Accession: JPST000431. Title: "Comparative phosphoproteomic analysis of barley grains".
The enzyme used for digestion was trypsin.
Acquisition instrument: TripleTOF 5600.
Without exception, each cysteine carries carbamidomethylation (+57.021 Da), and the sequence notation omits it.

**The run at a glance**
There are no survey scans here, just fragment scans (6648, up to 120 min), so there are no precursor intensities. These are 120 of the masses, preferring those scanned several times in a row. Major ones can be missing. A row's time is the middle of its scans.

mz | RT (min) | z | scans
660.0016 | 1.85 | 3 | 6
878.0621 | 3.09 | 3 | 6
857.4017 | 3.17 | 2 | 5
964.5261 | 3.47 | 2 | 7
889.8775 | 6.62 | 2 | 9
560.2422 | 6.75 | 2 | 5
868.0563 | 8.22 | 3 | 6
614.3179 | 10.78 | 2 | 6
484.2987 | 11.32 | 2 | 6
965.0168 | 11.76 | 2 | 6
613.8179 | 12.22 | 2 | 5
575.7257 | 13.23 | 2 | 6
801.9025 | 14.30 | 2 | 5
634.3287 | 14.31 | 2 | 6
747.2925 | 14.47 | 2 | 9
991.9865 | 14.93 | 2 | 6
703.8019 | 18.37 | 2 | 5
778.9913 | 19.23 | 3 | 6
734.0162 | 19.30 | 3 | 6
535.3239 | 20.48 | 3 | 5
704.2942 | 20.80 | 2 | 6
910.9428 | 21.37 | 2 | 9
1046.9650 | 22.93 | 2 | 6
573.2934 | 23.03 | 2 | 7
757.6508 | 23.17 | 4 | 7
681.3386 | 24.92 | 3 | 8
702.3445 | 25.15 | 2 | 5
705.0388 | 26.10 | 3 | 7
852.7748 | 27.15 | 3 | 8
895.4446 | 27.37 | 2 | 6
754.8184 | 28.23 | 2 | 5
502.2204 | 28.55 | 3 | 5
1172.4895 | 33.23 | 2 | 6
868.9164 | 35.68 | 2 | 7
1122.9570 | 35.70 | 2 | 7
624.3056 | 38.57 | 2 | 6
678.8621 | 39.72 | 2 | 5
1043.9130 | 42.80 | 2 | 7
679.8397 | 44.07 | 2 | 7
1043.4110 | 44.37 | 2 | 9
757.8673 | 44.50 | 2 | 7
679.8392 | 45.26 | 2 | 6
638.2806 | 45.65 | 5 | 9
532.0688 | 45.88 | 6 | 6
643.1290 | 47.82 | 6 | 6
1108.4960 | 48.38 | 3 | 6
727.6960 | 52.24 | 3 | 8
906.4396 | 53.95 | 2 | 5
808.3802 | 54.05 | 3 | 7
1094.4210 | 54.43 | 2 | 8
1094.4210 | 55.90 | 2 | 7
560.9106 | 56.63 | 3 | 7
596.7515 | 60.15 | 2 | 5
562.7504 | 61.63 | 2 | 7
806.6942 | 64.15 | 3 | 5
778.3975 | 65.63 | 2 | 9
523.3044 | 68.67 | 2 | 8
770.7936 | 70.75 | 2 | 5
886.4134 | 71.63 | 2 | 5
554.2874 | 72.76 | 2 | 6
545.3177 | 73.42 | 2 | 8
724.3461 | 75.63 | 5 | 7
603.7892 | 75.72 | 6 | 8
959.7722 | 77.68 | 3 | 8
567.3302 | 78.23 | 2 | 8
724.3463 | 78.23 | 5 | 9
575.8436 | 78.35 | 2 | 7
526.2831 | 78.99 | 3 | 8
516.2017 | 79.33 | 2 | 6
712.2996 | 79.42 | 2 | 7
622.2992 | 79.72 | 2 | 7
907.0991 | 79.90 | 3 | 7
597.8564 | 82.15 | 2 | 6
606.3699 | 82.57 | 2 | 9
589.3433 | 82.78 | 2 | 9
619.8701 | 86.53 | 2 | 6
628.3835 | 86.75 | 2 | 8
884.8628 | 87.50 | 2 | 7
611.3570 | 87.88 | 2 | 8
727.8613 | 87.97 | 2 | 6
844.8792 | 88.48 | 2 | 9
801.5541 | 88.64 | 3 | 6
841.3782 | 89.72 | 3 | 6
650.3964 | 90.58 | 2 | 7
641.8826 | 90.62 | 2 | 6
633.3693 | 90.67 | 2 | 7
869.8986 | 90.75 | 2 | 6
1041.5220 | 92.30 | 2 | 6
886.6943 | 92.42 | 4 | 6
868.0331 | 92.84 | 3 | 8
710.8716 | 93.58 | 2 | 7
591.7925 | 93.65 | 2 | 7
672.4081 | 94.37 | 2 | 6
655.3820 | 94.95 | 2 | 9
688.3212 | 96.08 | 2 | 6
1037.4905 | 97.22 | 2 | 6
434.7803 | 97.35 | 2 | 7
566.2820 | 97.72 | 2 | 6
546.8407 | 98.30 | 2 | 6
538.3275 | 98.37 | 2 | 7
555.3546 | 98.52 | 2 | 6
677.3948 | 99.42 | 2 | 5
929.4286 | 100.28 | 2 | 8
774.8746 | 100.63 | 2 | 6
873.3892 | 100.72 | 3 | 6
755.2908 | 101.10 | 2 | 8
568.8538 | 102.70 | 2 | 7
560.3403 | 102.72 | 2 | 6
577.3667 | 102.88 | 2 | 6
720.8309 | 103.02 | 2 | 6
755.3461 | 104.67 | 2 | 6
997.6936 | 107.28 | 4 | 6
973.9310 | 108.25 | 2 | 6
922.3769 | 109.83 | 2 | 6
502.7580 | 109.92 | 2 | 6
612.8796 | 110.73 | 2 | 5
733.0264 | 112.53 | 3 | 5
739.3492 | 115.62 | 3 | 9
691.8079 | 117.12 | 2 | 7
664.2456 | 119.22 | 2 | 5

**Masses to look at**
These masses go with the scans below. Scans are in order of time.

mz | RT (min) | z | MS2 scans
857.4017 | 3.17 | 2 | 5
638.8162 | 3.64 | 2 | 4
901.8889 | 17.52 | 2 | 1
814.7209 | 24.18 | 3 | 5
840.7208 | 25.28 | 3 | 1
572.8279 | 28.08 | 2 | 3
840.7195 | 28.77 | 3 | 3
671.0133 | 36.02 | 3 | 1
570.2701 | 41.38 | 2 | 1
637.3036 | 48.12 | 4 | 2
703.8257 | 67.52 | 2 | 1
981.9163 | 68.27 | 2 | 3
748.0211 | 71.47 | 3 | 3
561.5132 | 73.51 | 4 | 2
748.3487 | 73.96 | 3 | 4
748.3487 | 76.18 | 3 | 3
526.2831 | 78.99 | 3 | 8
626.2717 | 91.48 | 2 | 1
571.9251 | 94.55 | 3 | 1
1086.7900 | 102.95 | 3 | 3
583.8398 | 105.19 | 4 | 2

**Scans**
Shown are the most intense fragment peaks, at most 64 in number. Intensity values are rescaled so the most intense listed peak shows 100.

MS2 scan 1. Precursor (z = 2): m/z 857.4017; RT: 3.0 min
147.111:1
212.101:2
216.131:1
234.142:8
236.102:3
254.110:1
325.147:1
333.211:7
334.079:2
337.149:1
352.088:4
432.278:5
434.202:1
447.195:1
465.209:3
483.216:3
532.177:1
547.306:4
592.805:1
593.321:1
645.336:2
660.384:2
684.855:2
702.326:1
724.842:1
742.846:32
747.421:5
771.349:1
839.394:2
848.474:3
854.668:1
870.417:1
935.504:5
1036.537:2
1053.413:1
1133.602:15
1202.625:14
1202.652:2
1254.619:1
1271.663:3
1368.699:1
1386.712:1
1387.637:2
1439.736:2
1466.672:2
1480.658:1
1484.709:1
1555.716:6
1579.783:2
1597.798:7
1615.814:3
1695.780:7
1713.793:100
Marked peaks: {"y(1)": 147.11, "b(3)-H2O": 212.10, "y(2)-H2O": 216.13, "y(2)": 234.14, "y(3)": 333.21, "int. PSS[Phospho]-H2O": 334.08, "int. PSS[Phospho]": 352.09, "y(4)": 432.28, "b(6)-H3PO4": 483.22, "y(5)": 547.31, "y(13)-H3PO4(2+)": 645.34, "y(6)": 660.38, "y(14)(2+)": 742.85, "y(7)": 747.42, "y(8)": 848.47, "y(9)": 935.50, "y(10)": 1036.54, "y(11)": 1133.60, "y(12)-H3PO4": 1202.63, "y(14)-H3PO4": 1386.71, "y(13)": 1387.64, "y(14)-H2O": 1466.67, "b(15)": 1480.66, "y(14)": 1484.71, "y(15)": 1555.72, "p": 1713.79}
ID: GTAPSS[Phospho]PTSTSLDVVSK
Match confidence: 95%
Other possibilities: none

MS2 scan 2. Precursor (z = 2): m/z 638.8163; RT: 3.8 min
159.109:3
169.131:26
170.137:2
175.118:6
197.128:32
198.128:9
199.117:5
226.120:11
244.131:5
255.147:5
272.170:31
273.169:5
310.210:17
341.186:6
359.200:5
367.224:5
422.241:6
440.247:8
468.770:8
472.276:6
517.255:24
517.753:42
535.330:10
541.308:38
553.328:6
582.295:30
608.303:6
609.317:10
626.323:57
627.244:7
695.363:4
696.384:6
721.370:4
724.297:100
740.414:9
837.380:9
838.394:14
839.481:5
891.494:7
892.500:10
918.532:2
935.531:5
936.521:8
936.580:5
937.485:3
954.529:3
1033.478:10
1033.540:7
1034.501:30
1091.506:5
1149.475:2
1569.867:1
Marked peaks: {"int. VP-CO": 169.13, "y(1)": 175.12, "int. VP": 197.13, "b(3)-H2O": 226.12, "b(3)": 244.13, "y(2)-NH3": 255.15, "y(2)": 272.17, "int. PVI": 310.21, "b(4)": 341.19, "y(3)": 359.20, "b(5)-H2O": 422.24, "b(5)": 440.25, "y(9)(2+)": 517.26, "b(6)": 553.33, "y(6)-H3PO4": 626.32, "y(5)": 627.24, "y(6)": 724.30, "y(7)": 837.38, "y(9)-H3PO4": 935.53}
ID: GSVPVIPS[Phospho]TSPR
Match confidence: 60%
Other possibilities: GSVPVIPST[Phospho]SPR, 25%; GSVPVIPSTS[Phospho]PR, 15%

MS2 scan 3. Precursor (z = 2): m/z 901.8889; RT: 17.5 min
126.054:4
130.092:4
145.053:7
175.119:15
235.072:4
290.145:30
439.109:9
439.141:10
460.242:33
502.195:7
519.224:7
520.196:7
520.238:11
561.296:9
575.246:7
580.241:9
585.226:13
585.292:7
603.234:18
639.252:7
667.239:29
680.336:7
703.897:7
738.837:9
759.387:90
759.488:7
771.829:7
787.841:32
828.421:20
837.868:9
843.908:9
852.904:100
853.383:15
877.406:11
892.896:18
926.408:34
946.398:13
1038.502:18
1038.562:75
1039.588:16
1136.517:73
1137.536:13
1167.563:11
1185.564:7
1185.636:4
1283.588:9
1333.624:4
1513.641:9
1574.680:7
Marked peaks: {"y(1)": 175.12, "y(2)": 290.15, "b(5)-H2O": 502.20, "y(9)(2+)": 520.24, "y(5)": 561.30, "b(6)": 667.24, "y(14)-H3PO4(2+)": 738.84, "y(7)": 759.39, "y(14)(2+)": 787.84, "y(8)-H3PO4": 828.42, "p-H3PO4(2+)": 852.90, "p-H2O(2+)": 892.90, "y(8)": 926.41, "b(9)-H3PO4": 946.40, "y(10)-H3PO4": 1038.56, "y(10)": 1136.52, "y(11)": 1283.59, "b(14)": 1513.64, "y(14)": 1574.68}
ID: DLGSM[Oxidation]M[Oxidation]PLS[Phospho]PTTAVDR
Match confidence: 99%
Other possibilities: none

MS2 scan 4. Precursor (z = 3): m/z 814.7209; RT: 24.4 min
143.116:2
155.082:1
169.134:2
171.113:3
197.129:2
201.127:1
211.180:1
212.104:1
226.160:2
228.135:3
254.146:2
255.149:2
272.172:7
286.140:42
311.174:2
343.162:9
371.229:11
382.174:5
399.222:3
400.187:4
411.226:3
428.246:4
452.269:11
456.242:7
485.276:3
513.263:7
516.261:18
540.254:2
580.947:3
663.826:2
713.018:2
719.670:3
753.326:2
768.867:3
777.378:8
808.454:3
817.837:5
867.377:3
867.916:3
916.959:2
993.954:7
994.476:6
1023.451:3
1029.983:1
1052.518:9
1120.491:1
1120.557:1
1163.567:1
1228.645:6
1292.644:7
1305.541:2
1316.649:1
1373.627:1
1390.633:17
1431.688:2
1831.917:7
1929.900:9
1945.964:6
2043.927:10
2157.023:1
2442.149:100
Marked peaks: {"a(2)": 143.12, "int. GP": 155.08, "int. PV-CO": 169.13, "b(2)": 171.11, "int. PV": 197.13, "int. PN": 212.10, "int. LGG": 228.14, "y(2)-NH3": 255.15, "y(2)": 272.17, "b(3)": 286.14, "int. GDLG": 343.16, "a(4)": 371.23, "b(4)": 399.22, "a(5)": 428.25, "b(5)": 456.24, "b(6)": 513.26, "y(4)": 516.26, "y(20)(3+)": 719.67, "y(13)(2+)": 753.33, "y(14)-H3PO4(2+)": 768.87, "b(9)": 808.45, "y(14)(2+)": 817.84, "y(15)(2+)": 867.38, "y(16)-H3PO4(2+)": 867.92, "y(18)(2+)": 993.95, "b(11)": 1052.52, "y(12)-H3PO4": 1292.64, "y(12)-NH3": 1373.63, "y(12)": 1390.63, "y(17)-H3PO4": 1831.92, "y(17)": 1929.90, "y(19)-H3PO4": 1945.96, "y(19)": 2043.93, "y(20)": 2157.02, "p": 2442.15}
ID: LGDLGGPVVEDPAAPNSRT[Phospho]PM[Oxidation]PR
Match confidence: 65%
Other possibilities: LGDLGGPVVEDPAAPNS[Phospho]RTPM[Oxidation]PR, 30%

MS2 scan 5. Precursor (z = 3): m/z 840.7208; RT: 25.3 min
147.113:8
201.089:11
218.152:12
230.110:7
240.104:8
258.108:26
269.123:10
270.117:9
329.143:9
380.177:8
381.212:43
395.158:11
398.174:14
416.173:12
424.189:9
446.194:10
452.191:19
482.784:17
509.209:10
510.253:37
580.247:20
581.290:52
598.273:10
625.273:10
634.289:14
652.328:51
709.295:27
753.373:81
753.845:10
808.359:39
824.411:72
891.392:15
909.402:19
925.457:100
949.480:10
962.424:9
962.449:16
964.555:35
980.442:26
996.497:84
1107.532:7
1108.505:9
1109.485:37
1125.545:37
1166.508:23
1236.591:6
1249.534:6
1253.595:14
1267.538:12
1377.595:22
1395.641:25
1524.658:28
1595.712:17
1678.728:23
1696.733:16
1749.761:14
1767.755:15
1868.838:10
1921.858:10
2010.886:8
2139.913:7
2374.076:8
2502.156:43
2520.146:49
Marked peaks: {"y(1)": 147.11, "y(2)": 218.15, "int. QE": 258.11, "int. QEA": 329.14, "y(3)": 381.21, "b(10)-H2O(2+)": 446.19, "b(5)": 452.19, "b(6)": 509.21, "y(4)": 510.25, "b(7)": 580.25, "y(5)": 581.29, "b(14)-H2O(2+)": 625.27, "b(14)(2+)": 634.29, "y(6)": 652.33, "b(8)": 709.30, "y(7)": 753.37, "b(9)": 808.36, "y(8)": 824.41, "b(10)-H2O": 891.39, "b(10)": 909.40, "y(9)": 925.46, "b(11)-H2O": 962.42, "y(19)-NH3(2+)": 962.45, "b(11)": 980.44, "y(10)": 996.50, "y(11)-H2O": 1107.53, "y(11)-NH3": 1108.51, "b(12)": 1109.49, "y(11)": 1125.55, "b(13)": 1166.51, "y(12)-NH3": 1236.59, "b(14)-H2O": 1249.53, "y(12)": 1253.60, "b(14)": 1267.54, "b(15)-H2O": 1377.60, "b(16)": 1524.66, "b(17)": 1595.71, "b(18)-H2O": 1678.73, "b(18)": 1696.73, "b(19)-H2O": 1749.76, "b(19)": 1767.76, "b(20)": 1868.84, "b(21)-H2O": 1921.86, "b(22)": 2010.89, "b(23)": 2139.91, "b(25)": 2374.08, "p": 2520.15}
ID: DAGAHGAQ[Deamidated]VTAEGTQEATATAAEYAK
Match confidence: 99%
Other possibilities: none

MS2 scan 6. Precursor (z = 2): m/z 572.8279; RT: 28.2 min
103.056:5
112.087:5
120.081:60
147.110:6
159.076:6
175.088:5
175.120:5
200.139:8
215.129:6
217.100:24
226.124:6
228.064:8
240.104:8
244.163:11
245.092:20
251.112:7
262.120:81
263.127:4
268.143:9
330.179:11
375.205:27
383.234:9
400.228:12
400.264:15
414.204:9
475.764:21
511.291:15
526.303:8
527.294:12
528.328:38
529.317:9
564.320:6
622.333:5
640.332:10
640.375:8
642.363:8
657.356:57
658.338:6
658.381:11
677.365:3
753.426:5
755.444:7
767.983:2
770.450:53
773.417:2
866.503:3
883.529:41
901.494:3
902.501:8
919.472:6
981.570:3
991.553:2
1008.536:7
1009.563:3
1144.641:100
Marked peaks: {"imm R-NH3": 112.09, "imm F": 120.08, "y(2)": 244.16, "b(2)-NH3": 245.09, "b(2)": 262.12, "b(3)": 375.21, "y(3)-NH3": 383.23, "y(3)": 400.26, "y(4)-NH3": 511.29, "int. LEQR": 527.29, "y(4)": 528.33, "p-NH3(2+)": 564.32, "y(5)-NH3": 640.33, "y(5)": 657.36, "y(6)-NH3": 753.43, "y(6)": 770.45, "y(7)-NH3": 866.50, "y(7)": 883.53, "b(7)": 901.49, "p": 1144.64}
ID: FNLLEQRPK
Match confidence: 99%
Other possibilities: none

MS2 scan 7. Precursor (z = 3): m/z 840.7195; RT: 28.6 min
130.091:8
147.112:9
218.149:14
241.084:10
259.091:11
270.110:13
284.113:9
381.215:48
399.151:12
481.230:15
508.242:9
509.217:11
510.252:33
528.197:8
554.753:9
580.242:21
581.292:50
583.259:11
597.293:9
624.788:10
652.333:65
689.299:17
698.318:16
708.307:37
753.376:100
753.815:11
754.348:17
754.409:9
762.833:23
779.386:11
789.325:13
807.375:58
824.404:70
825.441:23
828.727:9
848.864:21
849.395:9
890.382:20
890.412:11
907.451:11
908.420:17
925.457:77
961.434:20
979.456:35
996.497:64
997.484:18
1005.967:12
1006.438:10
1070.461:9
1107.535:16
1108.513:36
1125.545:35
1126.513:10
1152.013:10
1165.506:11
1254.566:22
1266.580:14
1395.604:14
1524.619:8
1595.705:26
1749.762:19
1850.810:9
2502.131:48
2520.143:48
Same precursor as scan 5, but 3 min later. A modification may sit on another residue here, which would move the fragments between the two sites. Shared peaks include scan 5's y(4), y(5), y(6), y(7), y(8), y(9), y(10) and y(11).
Marked peaks: {"y(1)": 147.11, "y(2)": 218.15, "int. Q[Deamidated]E": 259.09, "y(3)": 381.22, "b(11)-H2O(2+)": 481.23, "b(6)": 509.22, "y(4)": 510.25, "b(12)(2+)": 554.75, "b(7)": 580.24, "y(5)": 581.29, "b(13)(2+)": 583.26, "b(14)-H2O(2+)": 624.79, "y(6)": 652.33, "b(15)-H2O(2+)": 689.30, "b(15)(2+)": 698.32, "b(8)": 708.31, "y(7)": 753.38, "b(16)-H2O(2+)": 753.82, "b(16)(2+)": 762.83, "b(9)": 807.38, "y(8)": 824.40, "b(18)(2+)": 848.86, "b(10)-H2O": 890.41, "y(9)-H2O": 907.45, "b(10)": 908.42, "y(9)": 925.46, "b(11)-H2O": 961.43, "b(11)": 979.46, "y(10)": 996.50, "y(20)-H2O(2+)": 997.48, "b(22)(2+)": 1005.97, "b(23)(2+)": 1070.46, "y(11)-H2O": 1107.54, "b(12)": 1108.51, "y(11)": 1125.55, "b(24)(2+)": 1152.01, "b(13)": 1165.51, "y(12)": 1254.57, "b(14)": 1266.58, "b(15)": 1395.60, "b(17)": 1595.71, "b(19)-H2O": 1749.76, "b(20)-H2O": 1850.81, "p": 2520.14}
ID: DAGAHGAQVTAEGTQ[Deamidated]EATATAAEYAK
Match confidence: 99%
Other possibilities: none

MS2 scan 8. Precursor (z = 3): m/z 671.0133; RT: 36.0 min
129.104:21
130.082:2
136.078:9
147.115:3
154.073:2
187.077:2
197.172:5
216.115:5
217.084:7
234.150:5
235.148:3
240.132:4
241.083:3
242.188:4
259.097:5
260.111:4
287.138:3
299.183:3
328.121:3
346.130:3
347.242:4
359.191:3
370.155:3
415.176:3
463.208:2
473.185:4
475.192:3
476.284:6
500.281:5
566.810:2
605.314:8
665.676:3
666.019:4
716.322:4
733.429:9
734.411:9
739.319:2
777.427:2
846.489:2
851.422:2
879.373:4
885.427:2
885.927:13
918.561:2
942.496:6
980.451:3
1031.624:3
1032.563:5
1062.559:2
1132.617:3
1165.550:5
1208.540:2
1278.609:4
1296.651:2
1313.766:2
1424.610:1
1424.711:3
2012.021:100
Marked peaks: {"imm Y": 136.08, "y(1)": 147.12, "b(2)": 242.19, "y(10)(2+)": 566.81, "y(5)": 605.31, "y(7)": 846.49, "y(15)(2+)": 885.43, "b(8)": 980.45, "y(10)": 1132.62, "b(10)": 1165.55, "b(11)": 1278.61, "y(12)": 1424.71}
ID: KISEEEYTNAIKEEISK
Match confidence: 90%
Other possibilities: none

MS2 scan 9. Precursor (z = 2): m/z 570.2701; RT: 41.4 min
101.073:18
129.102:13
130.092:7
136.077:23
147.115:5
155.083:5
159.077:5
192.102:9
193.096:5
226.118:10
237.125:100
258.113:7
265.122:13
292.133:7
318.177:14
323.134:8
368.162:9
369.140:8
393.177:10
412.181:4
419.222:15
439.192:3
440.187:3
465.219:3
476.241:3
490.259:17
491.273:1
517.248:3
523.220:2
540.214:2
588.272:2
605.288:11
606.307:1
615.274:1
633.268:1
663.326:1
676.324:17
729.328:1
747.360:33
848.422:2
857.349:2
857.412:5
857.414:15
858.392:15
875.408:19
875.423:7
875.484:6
Marked peaks: {"y(1)-H2O": 129.10, "imm Y": 136.08, "y(1)": 147.12, "int. TG": 159.08, "a(2)": 237.13, "b(2)": 265.12, "y(3)": 318.18, "b(3)": 393.18, "y(4)": 419.22, "y(5)": 490.26, "b(5)-H2O": 517.25, "y(6)-NH3": 588.27, "y(6)": 605.29, "y(7)": 676.32, "y(8)": 747.36, "y(9)-H2O": 857.41, "y(9)-NH3": 858.39, "y(9)": 875.42}
ID: TYQAADATGNK
Match confidence: 99%
Other possibilities: none

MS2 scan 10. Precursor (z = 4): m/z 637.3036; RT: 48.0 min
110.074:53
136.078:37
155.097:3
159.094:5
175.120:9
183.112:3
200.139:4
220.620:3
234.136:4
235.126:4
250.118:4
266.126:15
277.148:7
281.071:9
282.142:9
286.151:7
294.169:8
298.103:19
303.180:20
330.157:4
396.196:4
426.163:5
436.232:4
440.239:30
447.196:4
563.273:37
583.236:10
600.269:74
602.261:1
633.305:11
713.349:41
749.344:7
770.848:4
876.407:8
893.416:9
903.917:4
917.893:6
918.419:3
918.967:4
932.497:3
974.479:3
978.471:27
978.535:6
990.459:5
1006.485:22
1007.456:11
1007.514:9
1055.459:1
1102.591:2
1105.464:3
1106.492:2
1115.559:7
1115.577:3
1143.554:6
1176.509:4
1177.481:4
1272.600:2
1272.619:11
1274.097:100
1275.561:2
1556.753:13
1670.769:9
Marked peaks: {"imm H": 110.07, "imm Y": 136.08, "imm W": 159.09, "y(1)": 175.12, "y(3)(2+)": 220.62, "int. HQ": 266.13, "b(5)(2+)": 282.14, "y(2)-NH3": 286.15, "b(2)": 294.17, "y(2)": 303.18, "int. GLHQ": 436.23, "y(3)": 440.24, "b(8)(2+)": 447.20, "b(5)": 563.27, "y(4)-NH3": 583.24, "y(4)": 600.27, "y(5)": 713.35, "b(6)": 749.34, "y(12)(2+)": 770.85, "y(6)": 876.41, "b(8)": 893.42, "y(7)": 990.46, "b(9)": 1006.49, "y(8)": 1105.46, "a(10)": 1115.56, "b(10)": 1143.55, "y(9)": 1176.51, "b(14)": 1556.75, "b(15)": 1670.77}
ID: HRGPDWSGLHQVADNYLCHQR
Match confidence: 99%
Other possibilities: none

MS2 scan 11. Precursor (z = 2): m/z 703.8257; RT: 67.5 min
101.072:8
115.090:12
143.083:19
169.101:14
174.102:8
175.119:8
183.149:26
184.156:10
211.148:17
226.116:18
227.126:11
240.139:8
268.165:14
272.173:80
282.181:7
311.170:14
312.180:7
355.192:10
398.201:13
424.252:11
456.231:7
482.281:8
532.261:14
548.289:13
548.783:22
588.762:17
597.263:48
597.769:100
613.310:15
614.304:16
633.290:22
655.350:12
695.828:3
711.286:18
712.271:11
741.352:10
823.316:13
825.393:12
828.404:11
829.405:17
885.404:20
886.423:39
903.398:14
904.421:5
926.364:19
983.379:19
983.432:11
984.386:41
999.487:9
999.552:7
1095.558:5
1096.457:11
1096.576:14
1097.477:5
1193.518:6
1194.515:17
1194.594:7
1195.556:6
Marked peaks: {"b(2)": 143.08, "y(1)": 175.12, "int. PLG": 268.17, "y(2)": 272.17, "int. APL": 282.18, "b(4)": 311.17, "int. PLGS": 355.19, "b(5)": 424.25, "y(11)-H3PO4(2+)": 548.29, "y(11)-NH3(2+)": 588.76, "y(11)(2+)": 597.26, "y(6)-H3PO4": 613.31, "y(6)": 711.29, "y(7)-H3PO4": 741.35, "y(8)-H3PO4": 828.40, "y(9)-H3PO4": 885.40, "y(8)": 926.36, "y(9)": 983.38, "y(11)-H3PO4": 1095.56, "y(10)": 1096.46, "y(11)": 1193.52}
ID: AAAPLGSQGTNS[Phospho]PR
Match confidence: 95%
Other possibilities: none

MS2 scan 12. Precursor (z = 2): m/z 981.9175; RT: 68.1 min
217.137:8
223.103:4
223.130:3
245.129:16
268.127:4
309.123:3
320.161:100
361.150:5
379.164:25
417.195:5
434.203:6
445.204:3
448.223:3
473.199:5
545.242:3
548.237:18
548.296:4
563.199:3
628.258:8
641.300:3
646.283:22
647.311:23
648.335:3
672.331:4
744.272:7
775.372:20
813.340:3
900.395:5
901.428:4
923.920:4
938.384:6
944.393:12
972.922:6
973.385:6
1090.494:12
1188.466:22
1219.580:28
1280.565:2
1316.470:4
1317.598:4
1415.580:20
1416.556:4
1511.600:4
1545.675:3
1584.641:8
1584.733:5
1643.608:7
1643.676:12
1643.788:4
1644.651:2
Marked peaks: {"y(2)": 223.10, "int. PF": 245.13, "y(3)": 320.16, "b(3)-H2O": 361.15, "b(3)": 379.16, "y(4)": 434.20, "b(5)-H2O": 545.24, "y(6)": 548.24, "b(6)-H3PO4": 646.28, "y(7)": 647.31, "b(6)": 744.27, "y(9)": 775.37, "b(8)": 938.38, "p-H2O(2+)": 972.92, "p-NH3(2+)": 973.39, "b(10)-H3PO4": 1090.49, "b(10)": 1188.47, "y(13)": 1219.58, "b(13)-H3PO4": 1317.60, "b(13)": 1415.58, "b(15)-H2O": 1511.60, "b(16)-H3PO4": 1545.68, "b(16)": 1643.68}
ID: YSQPST[Phospho]PPSYGAVGGNPFG
Match confidence: 55%
Other possibilities: YSQPS[Phospho]TPPSYGAVGGNPFG, 40%; YS[Phospho]QPSTPPSYGAVGGNPFG, 5%

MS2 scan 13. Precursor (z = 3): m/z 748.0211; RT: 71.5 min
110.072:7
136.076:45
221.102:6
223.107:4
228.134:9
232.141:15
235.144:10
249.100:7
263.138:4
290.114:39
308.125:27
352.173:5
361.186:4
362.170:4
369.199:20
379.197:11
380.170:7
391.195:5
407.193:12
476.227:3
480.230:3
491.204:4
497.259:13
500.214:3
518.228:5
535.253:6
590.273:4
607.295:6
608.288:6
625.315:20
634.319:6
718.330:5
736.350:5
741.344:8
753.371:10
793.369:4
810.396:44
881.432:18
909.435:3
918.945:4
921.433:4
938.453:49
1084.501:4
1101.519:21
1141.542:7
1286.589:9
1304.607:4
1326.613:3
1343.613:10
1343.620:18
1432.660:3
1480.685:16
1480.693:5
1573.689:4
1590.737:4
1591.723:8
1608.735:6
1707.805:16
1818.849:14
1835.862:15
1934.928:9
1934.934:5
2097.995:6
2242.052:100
Marked peaks: {"imm H": 110.07, "imm Y": 136.08, "int. VQ": 228.13, "y(2)": 232.14, "int. YV-CO": 235.14, "int. YV": 263.14, "b(3)-H2O": 290.11, "b(3)": 308.13, "y(3)-NH3": 352.17, "y(3)": 369.20, "a(4)": 379.20, "int. QHGG": 380.17, "int. YVQ": 391.20, "b(4)": 407.19, "y(4)-NH3": 480.23, "y(4)": 497.26, "b(5)-NH3": 518.23, "b(5)": 535.25, "y(5)-NH3": 608.29, "y(5)": 625.32, "b(6)": 634.32, "y(6)-NH3": 736.35, "y(6)": 753.37, "y(7)-NH3": 793.37, "y(7)": 810.40, "y(8)": 881.43, "y(9)-NH3": 921.43, "y(9)": 938.45, "y(10)-NH3": 1084.50, "y(10)": 1101.52, "b(11)": 1141.54, "y(12)": 1286.59, "b(12)": 1304.61, "b(13)-H2O": 1343.61, "y(13)": 1343.62, "b(14)": 1432.66, "y(14)": 1480.69, "y(15)-NH3": 1591.72, "y(15)": 1608.74, "y(16)": 1707.81, "y(17)-NH3": 1818.85, "y(17)": 1835.86, "y(18)": 1934.93, "y(19)": 2098.00, "p": 2242.05}
ID: GSYVQVQHGGQYGAGQQQHGR
Match confidence: 99%
Other possibilities: none

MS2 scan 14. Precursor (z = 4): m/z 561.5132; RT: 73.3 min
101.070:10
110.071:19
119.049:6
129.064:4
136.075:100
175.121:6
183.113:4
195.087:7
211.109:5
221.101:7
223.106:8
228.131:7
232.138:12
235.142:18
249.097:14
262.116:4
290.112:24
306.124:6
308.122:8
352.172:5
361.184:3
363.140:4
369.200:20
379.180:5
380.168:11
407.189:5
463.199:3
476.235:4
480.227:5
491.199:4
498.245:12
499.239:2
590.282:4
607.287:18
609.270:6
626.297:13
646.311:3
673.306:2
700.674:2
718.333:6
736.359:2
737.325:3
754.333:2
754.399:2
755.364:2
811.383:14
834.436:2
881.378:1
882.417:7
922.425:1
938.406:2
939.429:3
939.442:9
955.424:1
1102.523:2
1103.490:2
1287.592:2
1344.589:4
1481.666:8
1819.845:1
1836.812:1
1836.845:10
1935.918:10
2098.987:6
Compared with scan 13, the neutral mass is about 0.98 Da heavier. The peaks in common include that scan's b(3), b(4), y(2) and y(3). Shifted by that mass: that scan's y(4) to 498.25, y(5) to 626.30, y(7) to 811.38, y(8) to 882.42, y(9) to 939.44.
Marked peaks: {"imm Q": 101.07, "imm H": 110.07, "imm Y": 136.08, "y(1)": 175.12, "int. HG": 195.09, "y(2)": 232.14, "b(3)-H2O": 290.11, "b(3)": 308.12, "y(3)-NH3": 352.17, "y(3)": 369.20, "int. QHGG": 380.17, "b(4)": 407.19, "y(4)": 498.25, "y(5)-NH3": 609.27, "y(5)": 626.30, "y(6)-NH3": 737.33, "y(7)": 811.38, "y(8)": 882.42, "y(9)-NH3": 922.43, "b(9)-NH3": 939.43, "y(9)": 939.44, "y(10)": 1102.52, "y(12)": 1287.59, "y(13)": 1344.59, "y(14)": 1481.67, "y(17)-NH3": 1819.85, "y(17)": 1836.85, "y(18)": 1935.92, "y(19)": 2098.99}
ID: GSYVQVQHGGQYGAGQQQ[Deamidated]HGR
Match confidence: 95%
Other possibilities: none

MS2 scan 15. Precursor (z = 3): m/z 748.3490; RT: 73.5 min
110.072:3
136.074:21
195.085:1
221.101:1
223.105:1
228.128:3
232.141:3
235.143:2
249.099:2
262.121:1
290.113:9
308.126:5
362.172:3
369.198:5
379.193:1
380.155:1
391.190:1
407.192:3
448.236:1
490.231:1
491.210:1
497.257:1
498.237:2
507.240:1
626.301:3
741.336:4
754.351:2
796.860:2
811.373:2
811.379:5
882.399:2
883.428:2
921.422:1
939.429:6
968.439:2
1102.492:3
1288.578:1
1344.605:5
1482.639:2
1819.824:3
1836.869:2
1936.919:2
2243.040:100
Same neutral mass as scan 14, in a different charge state and at about the same time. A modification may sit on another residue here, which would move the fragments between the two sites. Recurring here: scan 14's b(4), y(2), y(3), y(5), y(7), y(9), y(13) and y(17).
Marked peaks: {"imm H": 110.07, "imm Y": 136.07, "y(2)": 232.14, "b(3)-H2O": 290.11, "b(3)": 308.13, "y(3)": 369.20, "b(4)": 407.19, "y(4)": 497.26, "b(10)-H2O(2+)": 498.24, "b(10)(2+)": 507.24, "y(5)": 626.30, "y(14)(2+)": 741.34, "y(6)": 754.35, "y(15)-NH3(2+)": 796.86, "y(7)": 811.38, "b(8)-NH3": 882.40, "y(9)": 939.43, "y(10)": 1102.49, "y(13)": 1344.61, "y(17)-NH3": 1819.82, "y(17)": 1836.87, "p": 2243.04}
ID: GSYVQVQHGGQYGAGQQ[Deamidated]QHGR
Match confidence: 65%
Other possibilities: GSYVQVQHGGQYGAGQQQ[Deamidated]HGR, 30%

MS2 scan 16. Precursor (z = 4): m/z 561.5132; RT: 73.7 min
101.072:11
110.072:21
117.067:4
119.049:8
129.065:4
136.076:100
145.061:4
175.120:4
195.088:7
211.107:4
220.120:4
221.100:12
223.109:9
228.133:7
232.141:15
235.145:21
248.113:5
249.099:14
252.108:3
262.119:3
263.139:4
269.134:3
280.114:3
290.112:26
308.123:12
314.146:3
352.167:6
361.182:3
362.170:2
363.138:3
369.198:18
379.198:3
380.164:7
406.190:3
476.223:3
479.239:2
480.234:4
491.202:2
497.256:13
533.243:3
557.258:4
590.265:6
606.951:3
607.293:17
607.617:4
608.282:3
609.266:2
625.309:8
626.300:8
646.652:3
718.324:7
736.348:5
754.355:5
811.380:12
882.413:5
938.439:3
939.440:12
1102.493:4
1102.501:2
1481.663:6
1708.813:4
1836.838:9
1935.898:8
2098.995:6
Same precursor as scan 14 and at about the same time. A modification may sit on another residue here, which would move the fragments between the two sites. Shared peaks include scan 14's y(7), y(8), y(9), y(10), y(14), y(17), y(18) and y(19).
Marked peaks: {"imm Q": 101.07, "imm H": 110.07, "a(2)": 117.07, "int. GA": 129.07, "imm Y": 136.08, "b(2)": 145.06, "y(1)": 175.12, "int. HG": 195.09, "int. VQ": 228.13, "y(2)": 232.14, "int. YV-CO": 235.15, "int. HGG": 252.11, "int. YV": 263.14, "b(3)-H2O": 290.11, "b(3)": 308.12, "int. GAGQ": 314.15, "y(3)-NH3": 352.17, "y(3)": 369.20, "y(7)(2+)": 406.19, "y(4)-NH3": 480.23, "y(4)": 497.26, "p-NH3(4+)": 557.26, "y(5)-NH3": 609.27, "y(5)": 626.30, "b(15)-H2O(2+)": 736.35, "y(6)": 754.36, "y(7)": 811.38, "y(8)": 882.41, "b(9)-H2O": 938.44, "y(9)": 939.44, "y(10)": 1102.50, "y(14)": 1481.66, "y(16)": 1708.81, "y(17)": 1836.84, "y(18)": 1935.90, "y(19)": 2099.00}
ID: GSYVQVQHGGQYGAGQQ[Deamidated]QHGR
Match confidence: 70%
Other possibilities: GSYVQVQHGGQYGAGQ[Deamidated]QQHGR, 25%

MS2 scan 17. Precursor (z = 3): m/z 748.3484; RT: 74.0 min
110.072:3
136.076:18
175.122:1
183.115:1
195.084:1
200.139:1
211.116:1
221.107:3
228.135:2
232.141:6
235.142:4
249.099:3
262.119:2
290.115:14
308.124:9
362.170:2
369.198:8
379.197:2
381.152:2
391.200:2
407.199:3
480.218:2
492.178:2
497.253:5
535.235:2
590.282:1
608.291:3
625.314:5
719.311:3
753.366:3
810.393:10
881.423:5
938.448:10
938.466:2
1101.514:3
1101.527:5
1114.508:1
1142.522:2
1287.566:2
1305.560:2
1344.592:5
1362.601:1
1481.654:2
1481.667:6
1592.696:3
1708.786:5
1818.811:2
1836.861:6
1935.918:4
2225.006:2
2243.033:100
Same neutral mass as scan 14, in a different charge state. A modification may sit on another residue here, which would move the fragments between the two sites. The peaks in common include that scan's b(4), y(2), y(3), y(12), y(13), y(14), y(17) and y(18).
Marked peaks: {"imm H": 110.07, "imm Y": 136.08, "int. VQ-CO": 200.14, "int. VQ": 228.14, "y(2)": 232.14, "b(3)-H2O": 290.12, "b(3)": 308.12, "y(3)": 369.20, "a(4)": 379.20, "int. HGGQ[Deamidated]": 381.15, "b(4)": 407.20, "y(4)": 497.25, "y(5)-NH3": 608.29, "y(5)": 625.31, "y(6)": 753.37, "y(7)": 810.39, "y(8)": 881.42, "y(9)": 938.45, "y(10)": 1101.51, "b(11)": 1142.52, "y(12)": 1287.57, "b(12)": 1305.56, "y(13)": 1344.59, "b(13)": 1362.60, "y(14)": 1481.67, "y(15)-NH3": 1592.70, "y(16)": 1708.79, "y(17)": 1836.86, "y(18)": 1935.92, "p": 2243.03}
ID: GSYVQVQHGGQ[Deamidated]YGAGQQQHGR
Match confidence: 95%
Other possibilities: none

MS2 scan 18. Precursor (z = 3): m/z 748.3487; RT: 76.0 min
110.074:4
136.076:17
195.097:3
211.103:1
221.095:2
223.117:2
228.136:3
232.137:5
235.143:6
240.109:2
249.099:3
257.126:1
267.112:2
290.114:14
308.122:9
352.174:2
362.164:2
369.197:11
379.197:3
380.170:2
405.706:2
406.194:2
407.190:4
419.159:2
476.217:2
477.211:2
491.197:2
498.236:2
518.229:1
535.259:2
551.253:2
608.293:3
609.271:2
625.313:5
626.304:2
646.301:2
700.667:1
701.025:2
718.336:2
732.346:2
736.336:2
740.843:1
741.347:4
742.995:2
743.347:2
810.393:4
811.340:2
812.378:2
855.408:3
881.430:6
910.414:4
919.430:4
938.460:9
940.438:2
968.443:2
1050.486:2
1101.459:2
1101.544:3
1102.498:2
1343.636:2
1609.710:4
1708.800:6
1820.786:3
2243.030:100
Same neutral mass as scan 14, at another charge, but 3 min later. A modification may sit on another residue here, which would move the fragments between the two sites. Shared peaks include scan 14's b(3), b(4), y(2) and y(3).
Marked peaks: {"imm H": 110.07, "imm Y": 136.08, "y(2)": 232.14, "b(3)-H2O": 290.11, "b(3)": 308.12, "y(3)-NH3": 352.17, "y(3)": 369.20, "a(4)": 379.20, "y(7)(2+)": 405.71, "b(4)": 407.19, "b(5)-NH3": 518.23, "b(5)": 535.26, "y(10)(2+)": 551.25, "y(5)-NH3": 608.29, "y(5)": 625.31, "y(6)-NH3": 736.34, "y(14)(2+)": 740.84, "y(7)": 810.39, "y(8)": 881.43, "y(17)-NH3(2+)": 910.41, "y(9)": 938.46, "y(18)(2+)": 968.44, "y(13)": 1343.64, "y(15)": 1609.71, "y(16)": 1708.80, "p": 2243.03}
ID: GSYVQVQ[Deamidated]HGGQYGAGQQQHGR
Match confidence: 90%
Other possibilities: GSYVQ[Deamidated]VQHGGQYGAGQQQHGR, 5%

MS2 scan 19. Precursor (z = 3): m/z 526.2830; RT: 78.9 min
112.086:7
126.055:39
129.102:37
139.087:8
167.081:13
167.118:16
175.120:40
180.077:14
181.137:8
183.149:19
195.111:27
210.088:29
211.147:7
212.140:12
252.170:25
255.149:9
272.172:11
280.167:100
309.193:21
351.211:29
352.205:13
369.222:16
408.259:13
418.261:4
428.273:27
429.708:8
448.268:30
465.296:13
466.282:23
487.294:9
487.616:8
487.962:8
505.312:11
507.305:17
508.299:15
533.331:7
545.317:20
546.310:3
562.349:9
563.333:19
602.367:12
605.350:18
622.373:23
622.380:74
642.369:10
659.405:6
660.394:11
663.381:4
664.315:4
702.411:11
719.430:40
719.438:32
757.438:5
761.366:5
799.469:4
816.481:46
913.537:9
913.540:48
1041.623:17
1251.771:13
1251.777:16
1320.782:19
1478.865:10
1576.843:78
Marked peaks: {"imm R-NH3": 112.09, "y(1)": 175.12, "y(3)": 428.27, "b(8)(2+)": 429.71, "int. PPPR": 448.27, "y(4)-NH3": 508.30, "int. PPPPR": 545.32, "y(5)-NH3": 605.35, "y(5)": 622.38, "int. PPPPPR": 642.37, "b(7)-H3PO4": 663.38, "b(6)": 664.32, "y(6)-NH3": 702.41, "y(6)": 719.43, "b(7)": 761.37, "y(7)-NH3": 799.47, "y(7)": 816.48, "y(8)": 913.54, "y(9)": 1041.62, "y(11)": 1251.77, "y(12)-H3PO4": 1320.78, "p": 1576.84}
ID: ASS[Phospho]PLKPPPPPPRR
Match confidence: 70%
Other possibilities: AS[Phospho]SPLKPPPPPPRR, 25%

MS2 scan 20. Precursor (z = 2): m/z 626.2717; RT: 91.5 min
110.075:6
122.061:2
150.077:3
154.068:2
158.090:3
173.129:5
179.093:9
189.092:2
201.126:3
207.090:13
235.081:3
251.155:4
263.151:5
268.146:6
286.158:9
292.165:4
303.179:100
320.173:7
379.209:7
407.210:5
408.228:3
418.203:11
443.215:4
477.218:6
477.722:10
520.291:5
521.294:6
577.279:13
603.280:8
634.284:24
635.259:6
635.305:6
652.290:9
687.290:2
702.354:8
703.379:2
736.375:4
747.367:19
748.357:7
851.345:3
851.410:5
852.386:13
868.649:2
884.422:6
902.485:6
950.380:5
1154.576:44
Marked peaks: {"y(1)-NH3": 158.09, "a(2)": 173.13, "b(2)": 201.13, "y(2)": 303.18, "b(4)-H3PO4": 407.21, "y(3)": 418.20, "y(8)-H3PO4(2+)": 477.22, "b(5)-H3PO4": 520.29, "p-H3PO4(2+)": 577.28, "y(5)": 634.28, "b(7)-H3PO4": 736.38, "y(6)": 747.37, "y(7)": 884.42}
ID: SLS[Phospho]HLTDDQR
Match confidence: 60%
Other possibilities: S[Phospho]LSHLTDDQR, 35%

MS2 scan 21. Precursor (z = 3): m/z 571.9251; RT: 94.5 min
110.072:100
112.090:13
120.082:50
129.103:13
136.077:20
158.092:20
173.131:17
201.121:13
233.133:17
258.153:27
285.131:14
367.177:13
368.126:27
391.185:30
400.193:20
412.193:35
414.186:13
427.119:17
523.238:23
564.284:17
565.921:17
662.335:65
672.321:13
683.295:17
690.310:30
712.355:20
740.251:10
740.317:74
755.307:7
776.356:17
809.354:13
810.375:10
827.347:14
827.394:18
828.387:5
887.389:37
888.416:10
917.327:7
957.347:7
Marked peaks: {"imm H": 110.07, "imm F": 120.08, "imm Y": 136.08, "y(1)-NH3": 158.09, "int. HF": 285.13, "b(4)-H2O": 412.19, "b(7)(2+)": 414.19, "p-H2O(3+)": 565.92, "b(6)-H2O": 672.32, "y(5)": 683.30, "b(6)": 690.31, "y(6)": 740.32, "b(7)-H2O": 809.35, "b(7)": 827.39, "y(7)": 887.39}
ID: ESGRPYHFGEESYR
Match confidence: 80%
Other possibilities: none

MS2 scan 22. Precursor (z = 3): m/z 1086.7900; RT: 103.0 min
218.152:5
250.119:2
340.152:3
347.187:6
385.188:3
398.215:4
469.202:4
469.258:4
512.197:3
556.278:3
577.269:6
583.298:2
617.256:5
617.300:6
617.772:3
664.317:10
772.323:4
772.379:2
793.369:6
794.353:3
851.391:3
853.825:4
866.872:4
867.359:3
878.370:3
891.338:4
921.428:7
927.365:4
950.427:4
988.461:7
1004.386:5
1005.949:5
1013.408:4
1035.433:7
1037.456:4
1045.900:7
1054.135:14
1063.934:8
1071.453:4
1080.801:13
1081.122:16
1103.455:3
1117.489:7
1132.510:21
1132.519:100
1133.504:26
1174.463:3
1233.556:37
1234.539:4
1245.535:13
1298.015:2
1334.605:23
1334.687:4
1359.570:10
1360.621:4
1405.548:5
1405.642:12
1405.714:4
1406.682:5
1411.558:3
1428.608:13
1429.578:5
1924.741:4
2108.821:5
Marked peaks: {"y(2)": 218.15, "y(3)": 347.19, "b(3)": 398.22, "int. PNQE": 469.20, "b(4)": 469.26, "b(5)": 556.28, "y(6)": 664.32, "y(7)": 793.37, "b(16)-H2O(2+)": 853.83, "b(17)-H3PO4(2+)": 878.37, "y(8)": 921.43, "b(17)(2+)": 927.37, "b(19)-H2O(2+)": 1004.39, "b(19)(2+)": 1013.41, "p-H3PO4(3+)": 1054.14, "b(20)(2+)": 1063.93, "y(20)(2+)": 1071.45, "p-H2O(3+)": 1080.80, "p-NH3(3+)": 1081.12, "b(21)-H2O(2+)": 1103.46, "b(10)": 1117.49, "y(10)": 1132.51, "y(10)+i": 1133.50, "y(11)": 1233.56, "b(12)": 1245.54, "b(24)(2+)": 1298.02, "y(12)": 1334.61, "b(13)": 1359.57, "y(13)": 1405.64, "b(14)-H3PO4": 1428.61, "b(18)": 1924.74, "b(20)-H2O": 2108.82}
ID: FLHASTDSEEGANS[Phospho]PTEATTPNQESTEEAK
Match confidence: 80%
Other possibilities: FLHASTDSEEGANSPT[Phospho]EATTPNQESTEEAK, 15%

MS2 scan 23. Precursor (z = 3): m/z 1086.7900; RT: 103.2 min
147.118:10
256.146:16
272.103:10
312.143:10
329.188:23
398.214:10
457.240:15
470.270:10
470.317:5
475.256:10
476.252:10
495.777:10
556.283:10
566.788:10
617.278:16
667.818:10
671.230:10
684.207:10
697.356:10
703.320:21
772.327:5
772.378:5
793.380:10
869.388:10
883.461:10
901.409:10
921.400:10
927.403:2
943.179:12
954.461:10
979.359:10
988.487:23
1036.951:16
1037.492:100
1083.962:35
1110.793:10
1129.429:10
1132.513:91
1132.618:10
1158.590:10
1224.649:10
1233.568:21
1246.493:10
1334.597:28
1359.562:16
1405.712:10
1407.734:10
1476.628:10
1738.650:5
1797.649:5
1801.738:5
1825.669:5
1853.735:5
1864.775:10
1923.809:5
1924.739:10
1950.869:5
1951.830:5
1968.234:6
Marked peaks: {"y(3)-H2O": 329.19, "b(3)": 398.21, "b(5)": 556.28, "y(11)(2+)": 617.28, "y(12)(2+)": 667.82, "y(13)(2+)": 703.32, "y(17)-H3PO4(2+)": 901.41, "y(8)": 921.40, "y(10)": 1132.51, "y(11)": 1233.57, "y(12)": 1334.60, "b(13)": 1359.56, "b(17)": 1853.74, "b(18)": 1924.74}
ID: FLHASTDSEEGANS[Phospho]PTEATTPNQESTEEAK
Match confidence: 60%
Other possibilities: FLHASTDSEEGANSPT[Phospho]EATTPNQESTEEAK, 20%

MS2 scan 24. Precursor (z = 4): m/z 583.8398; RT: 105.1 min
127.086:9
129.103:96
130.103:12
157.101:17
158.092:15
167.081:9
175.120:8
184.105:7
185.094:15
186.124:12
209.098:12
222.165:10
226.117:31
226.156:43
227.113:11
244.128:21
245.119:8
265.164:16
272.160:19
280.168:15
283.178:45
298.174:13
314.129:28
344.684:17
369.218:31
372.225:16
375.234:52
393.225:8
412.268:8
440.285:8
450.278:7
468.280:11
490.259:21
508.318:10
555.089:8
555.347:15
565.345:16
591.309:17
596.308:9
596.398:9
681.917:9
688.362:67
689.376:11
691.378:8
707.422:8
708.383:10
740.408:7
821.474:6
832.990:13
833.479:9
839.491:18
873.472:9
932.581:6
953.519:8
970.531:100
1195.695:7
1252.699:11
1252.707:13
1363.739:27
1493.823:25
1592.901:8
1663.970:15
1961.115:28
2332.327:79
Marked peaks: {"y(1)-NH3": 158.09, "y(1)": 175.12, "int. GK": 186.12, "b(2)-H2O": 226.12, "int. KP": 226.16, "b(2)": 244.13, "int. SIA": 272.16, "int. GPK": 283.18, "int. PSI": 298.17, "y(6)(2+)": 344.68, "b(3)": 372.23, "y(3)": 375.23, "b(9)-NH3(2+)": 468.28, "y(4)": 490.26, "y(5)": 591.31, "b(13)(2+)": 681.92, "y(6)": 688.36, "b(8)-H2O": 821.47, "b(8)": 839.49, "y(8)": 873.47, "y(9)-NH3": 953.52, "y(9)": 970.53, "y(11)": 1195.70, "y(12)": 1252.70, "y(13)-NH3": 1363.74, "y(14)": 1493.82, "y(15)": 1592.90, "y(16)": 1663.97, "y(19)": 1961.12, "p": 2332.33}
ID: DKKPSIAVIQGPKPGKPTDLSR
Match confidence: 99%
Other possibilities: none

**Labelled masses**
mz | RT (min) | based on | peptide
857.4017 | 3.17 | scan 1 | GTAPSS[Phospho]PTSTSLDVVSK
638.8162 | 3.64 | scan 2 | GSVPVIPS[Phospho]TSPR (site uncertain)
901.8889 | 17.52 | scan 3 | DLGSM[Oxidation]M[Oxidation]PLS[Phospho]PTTAVDR
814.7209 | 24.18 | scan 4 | LGDLGGPVVEDPAAPNSRT[Phospho]PM[Oxidation]PR (site uncertain)
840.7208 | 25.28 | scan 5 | DAGAHGAQ[Deamidated]VTAEGTQEATATAAEYAK
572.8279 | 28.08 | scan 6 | FNLLEQRPK
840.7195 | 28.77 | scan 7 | DAGAHGAQVTAEGTQ[Deamidated]EATATAAEYAK
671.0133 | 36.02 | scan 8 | KISEEEYTNAIKEEISK
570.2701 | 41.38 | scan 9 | TYQAADATGNK
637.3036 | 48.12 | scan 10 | HRGPDWSGLHQVADNYLCHQR
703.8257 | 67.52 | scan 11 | AAAPLGSQGTNS[Phospho]PR
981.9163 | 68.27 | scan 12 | YSQPST[Phospho]PPSYGAVGGNPFG (site uncertain)
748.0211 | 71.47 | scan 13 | GSYVQVQHGGQYGAGQQQHGR
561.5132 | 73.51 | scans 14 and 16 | GSYVQVQHGGQYGAGQQQ[Deamidated]HGR
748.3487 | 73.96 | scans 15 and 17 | GSYVQVQHGGQ[Deamidated]YGAGQQQHGR
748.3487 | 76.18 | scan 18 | GSYVQVQ[Deamidated]HGGQYGAGQQQHGR (site uncertain)
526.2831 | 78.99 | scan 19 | ASS[Phospho]PLKPPPPPPRR (site uncertain)
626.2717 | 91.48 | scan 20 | SLS[Phospho]HLTDDQR (site uncertain)
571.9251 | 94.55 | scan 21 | ESGRPYHFGEESYR (uncertain)
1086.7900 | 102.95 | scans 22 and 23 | FLHASTDSEEGANS[Phospho]PTEATTPNQESTEEAK (site uncertain)
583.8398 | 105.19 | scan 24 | DKKPSIAVIQGPKPGKPTDLSR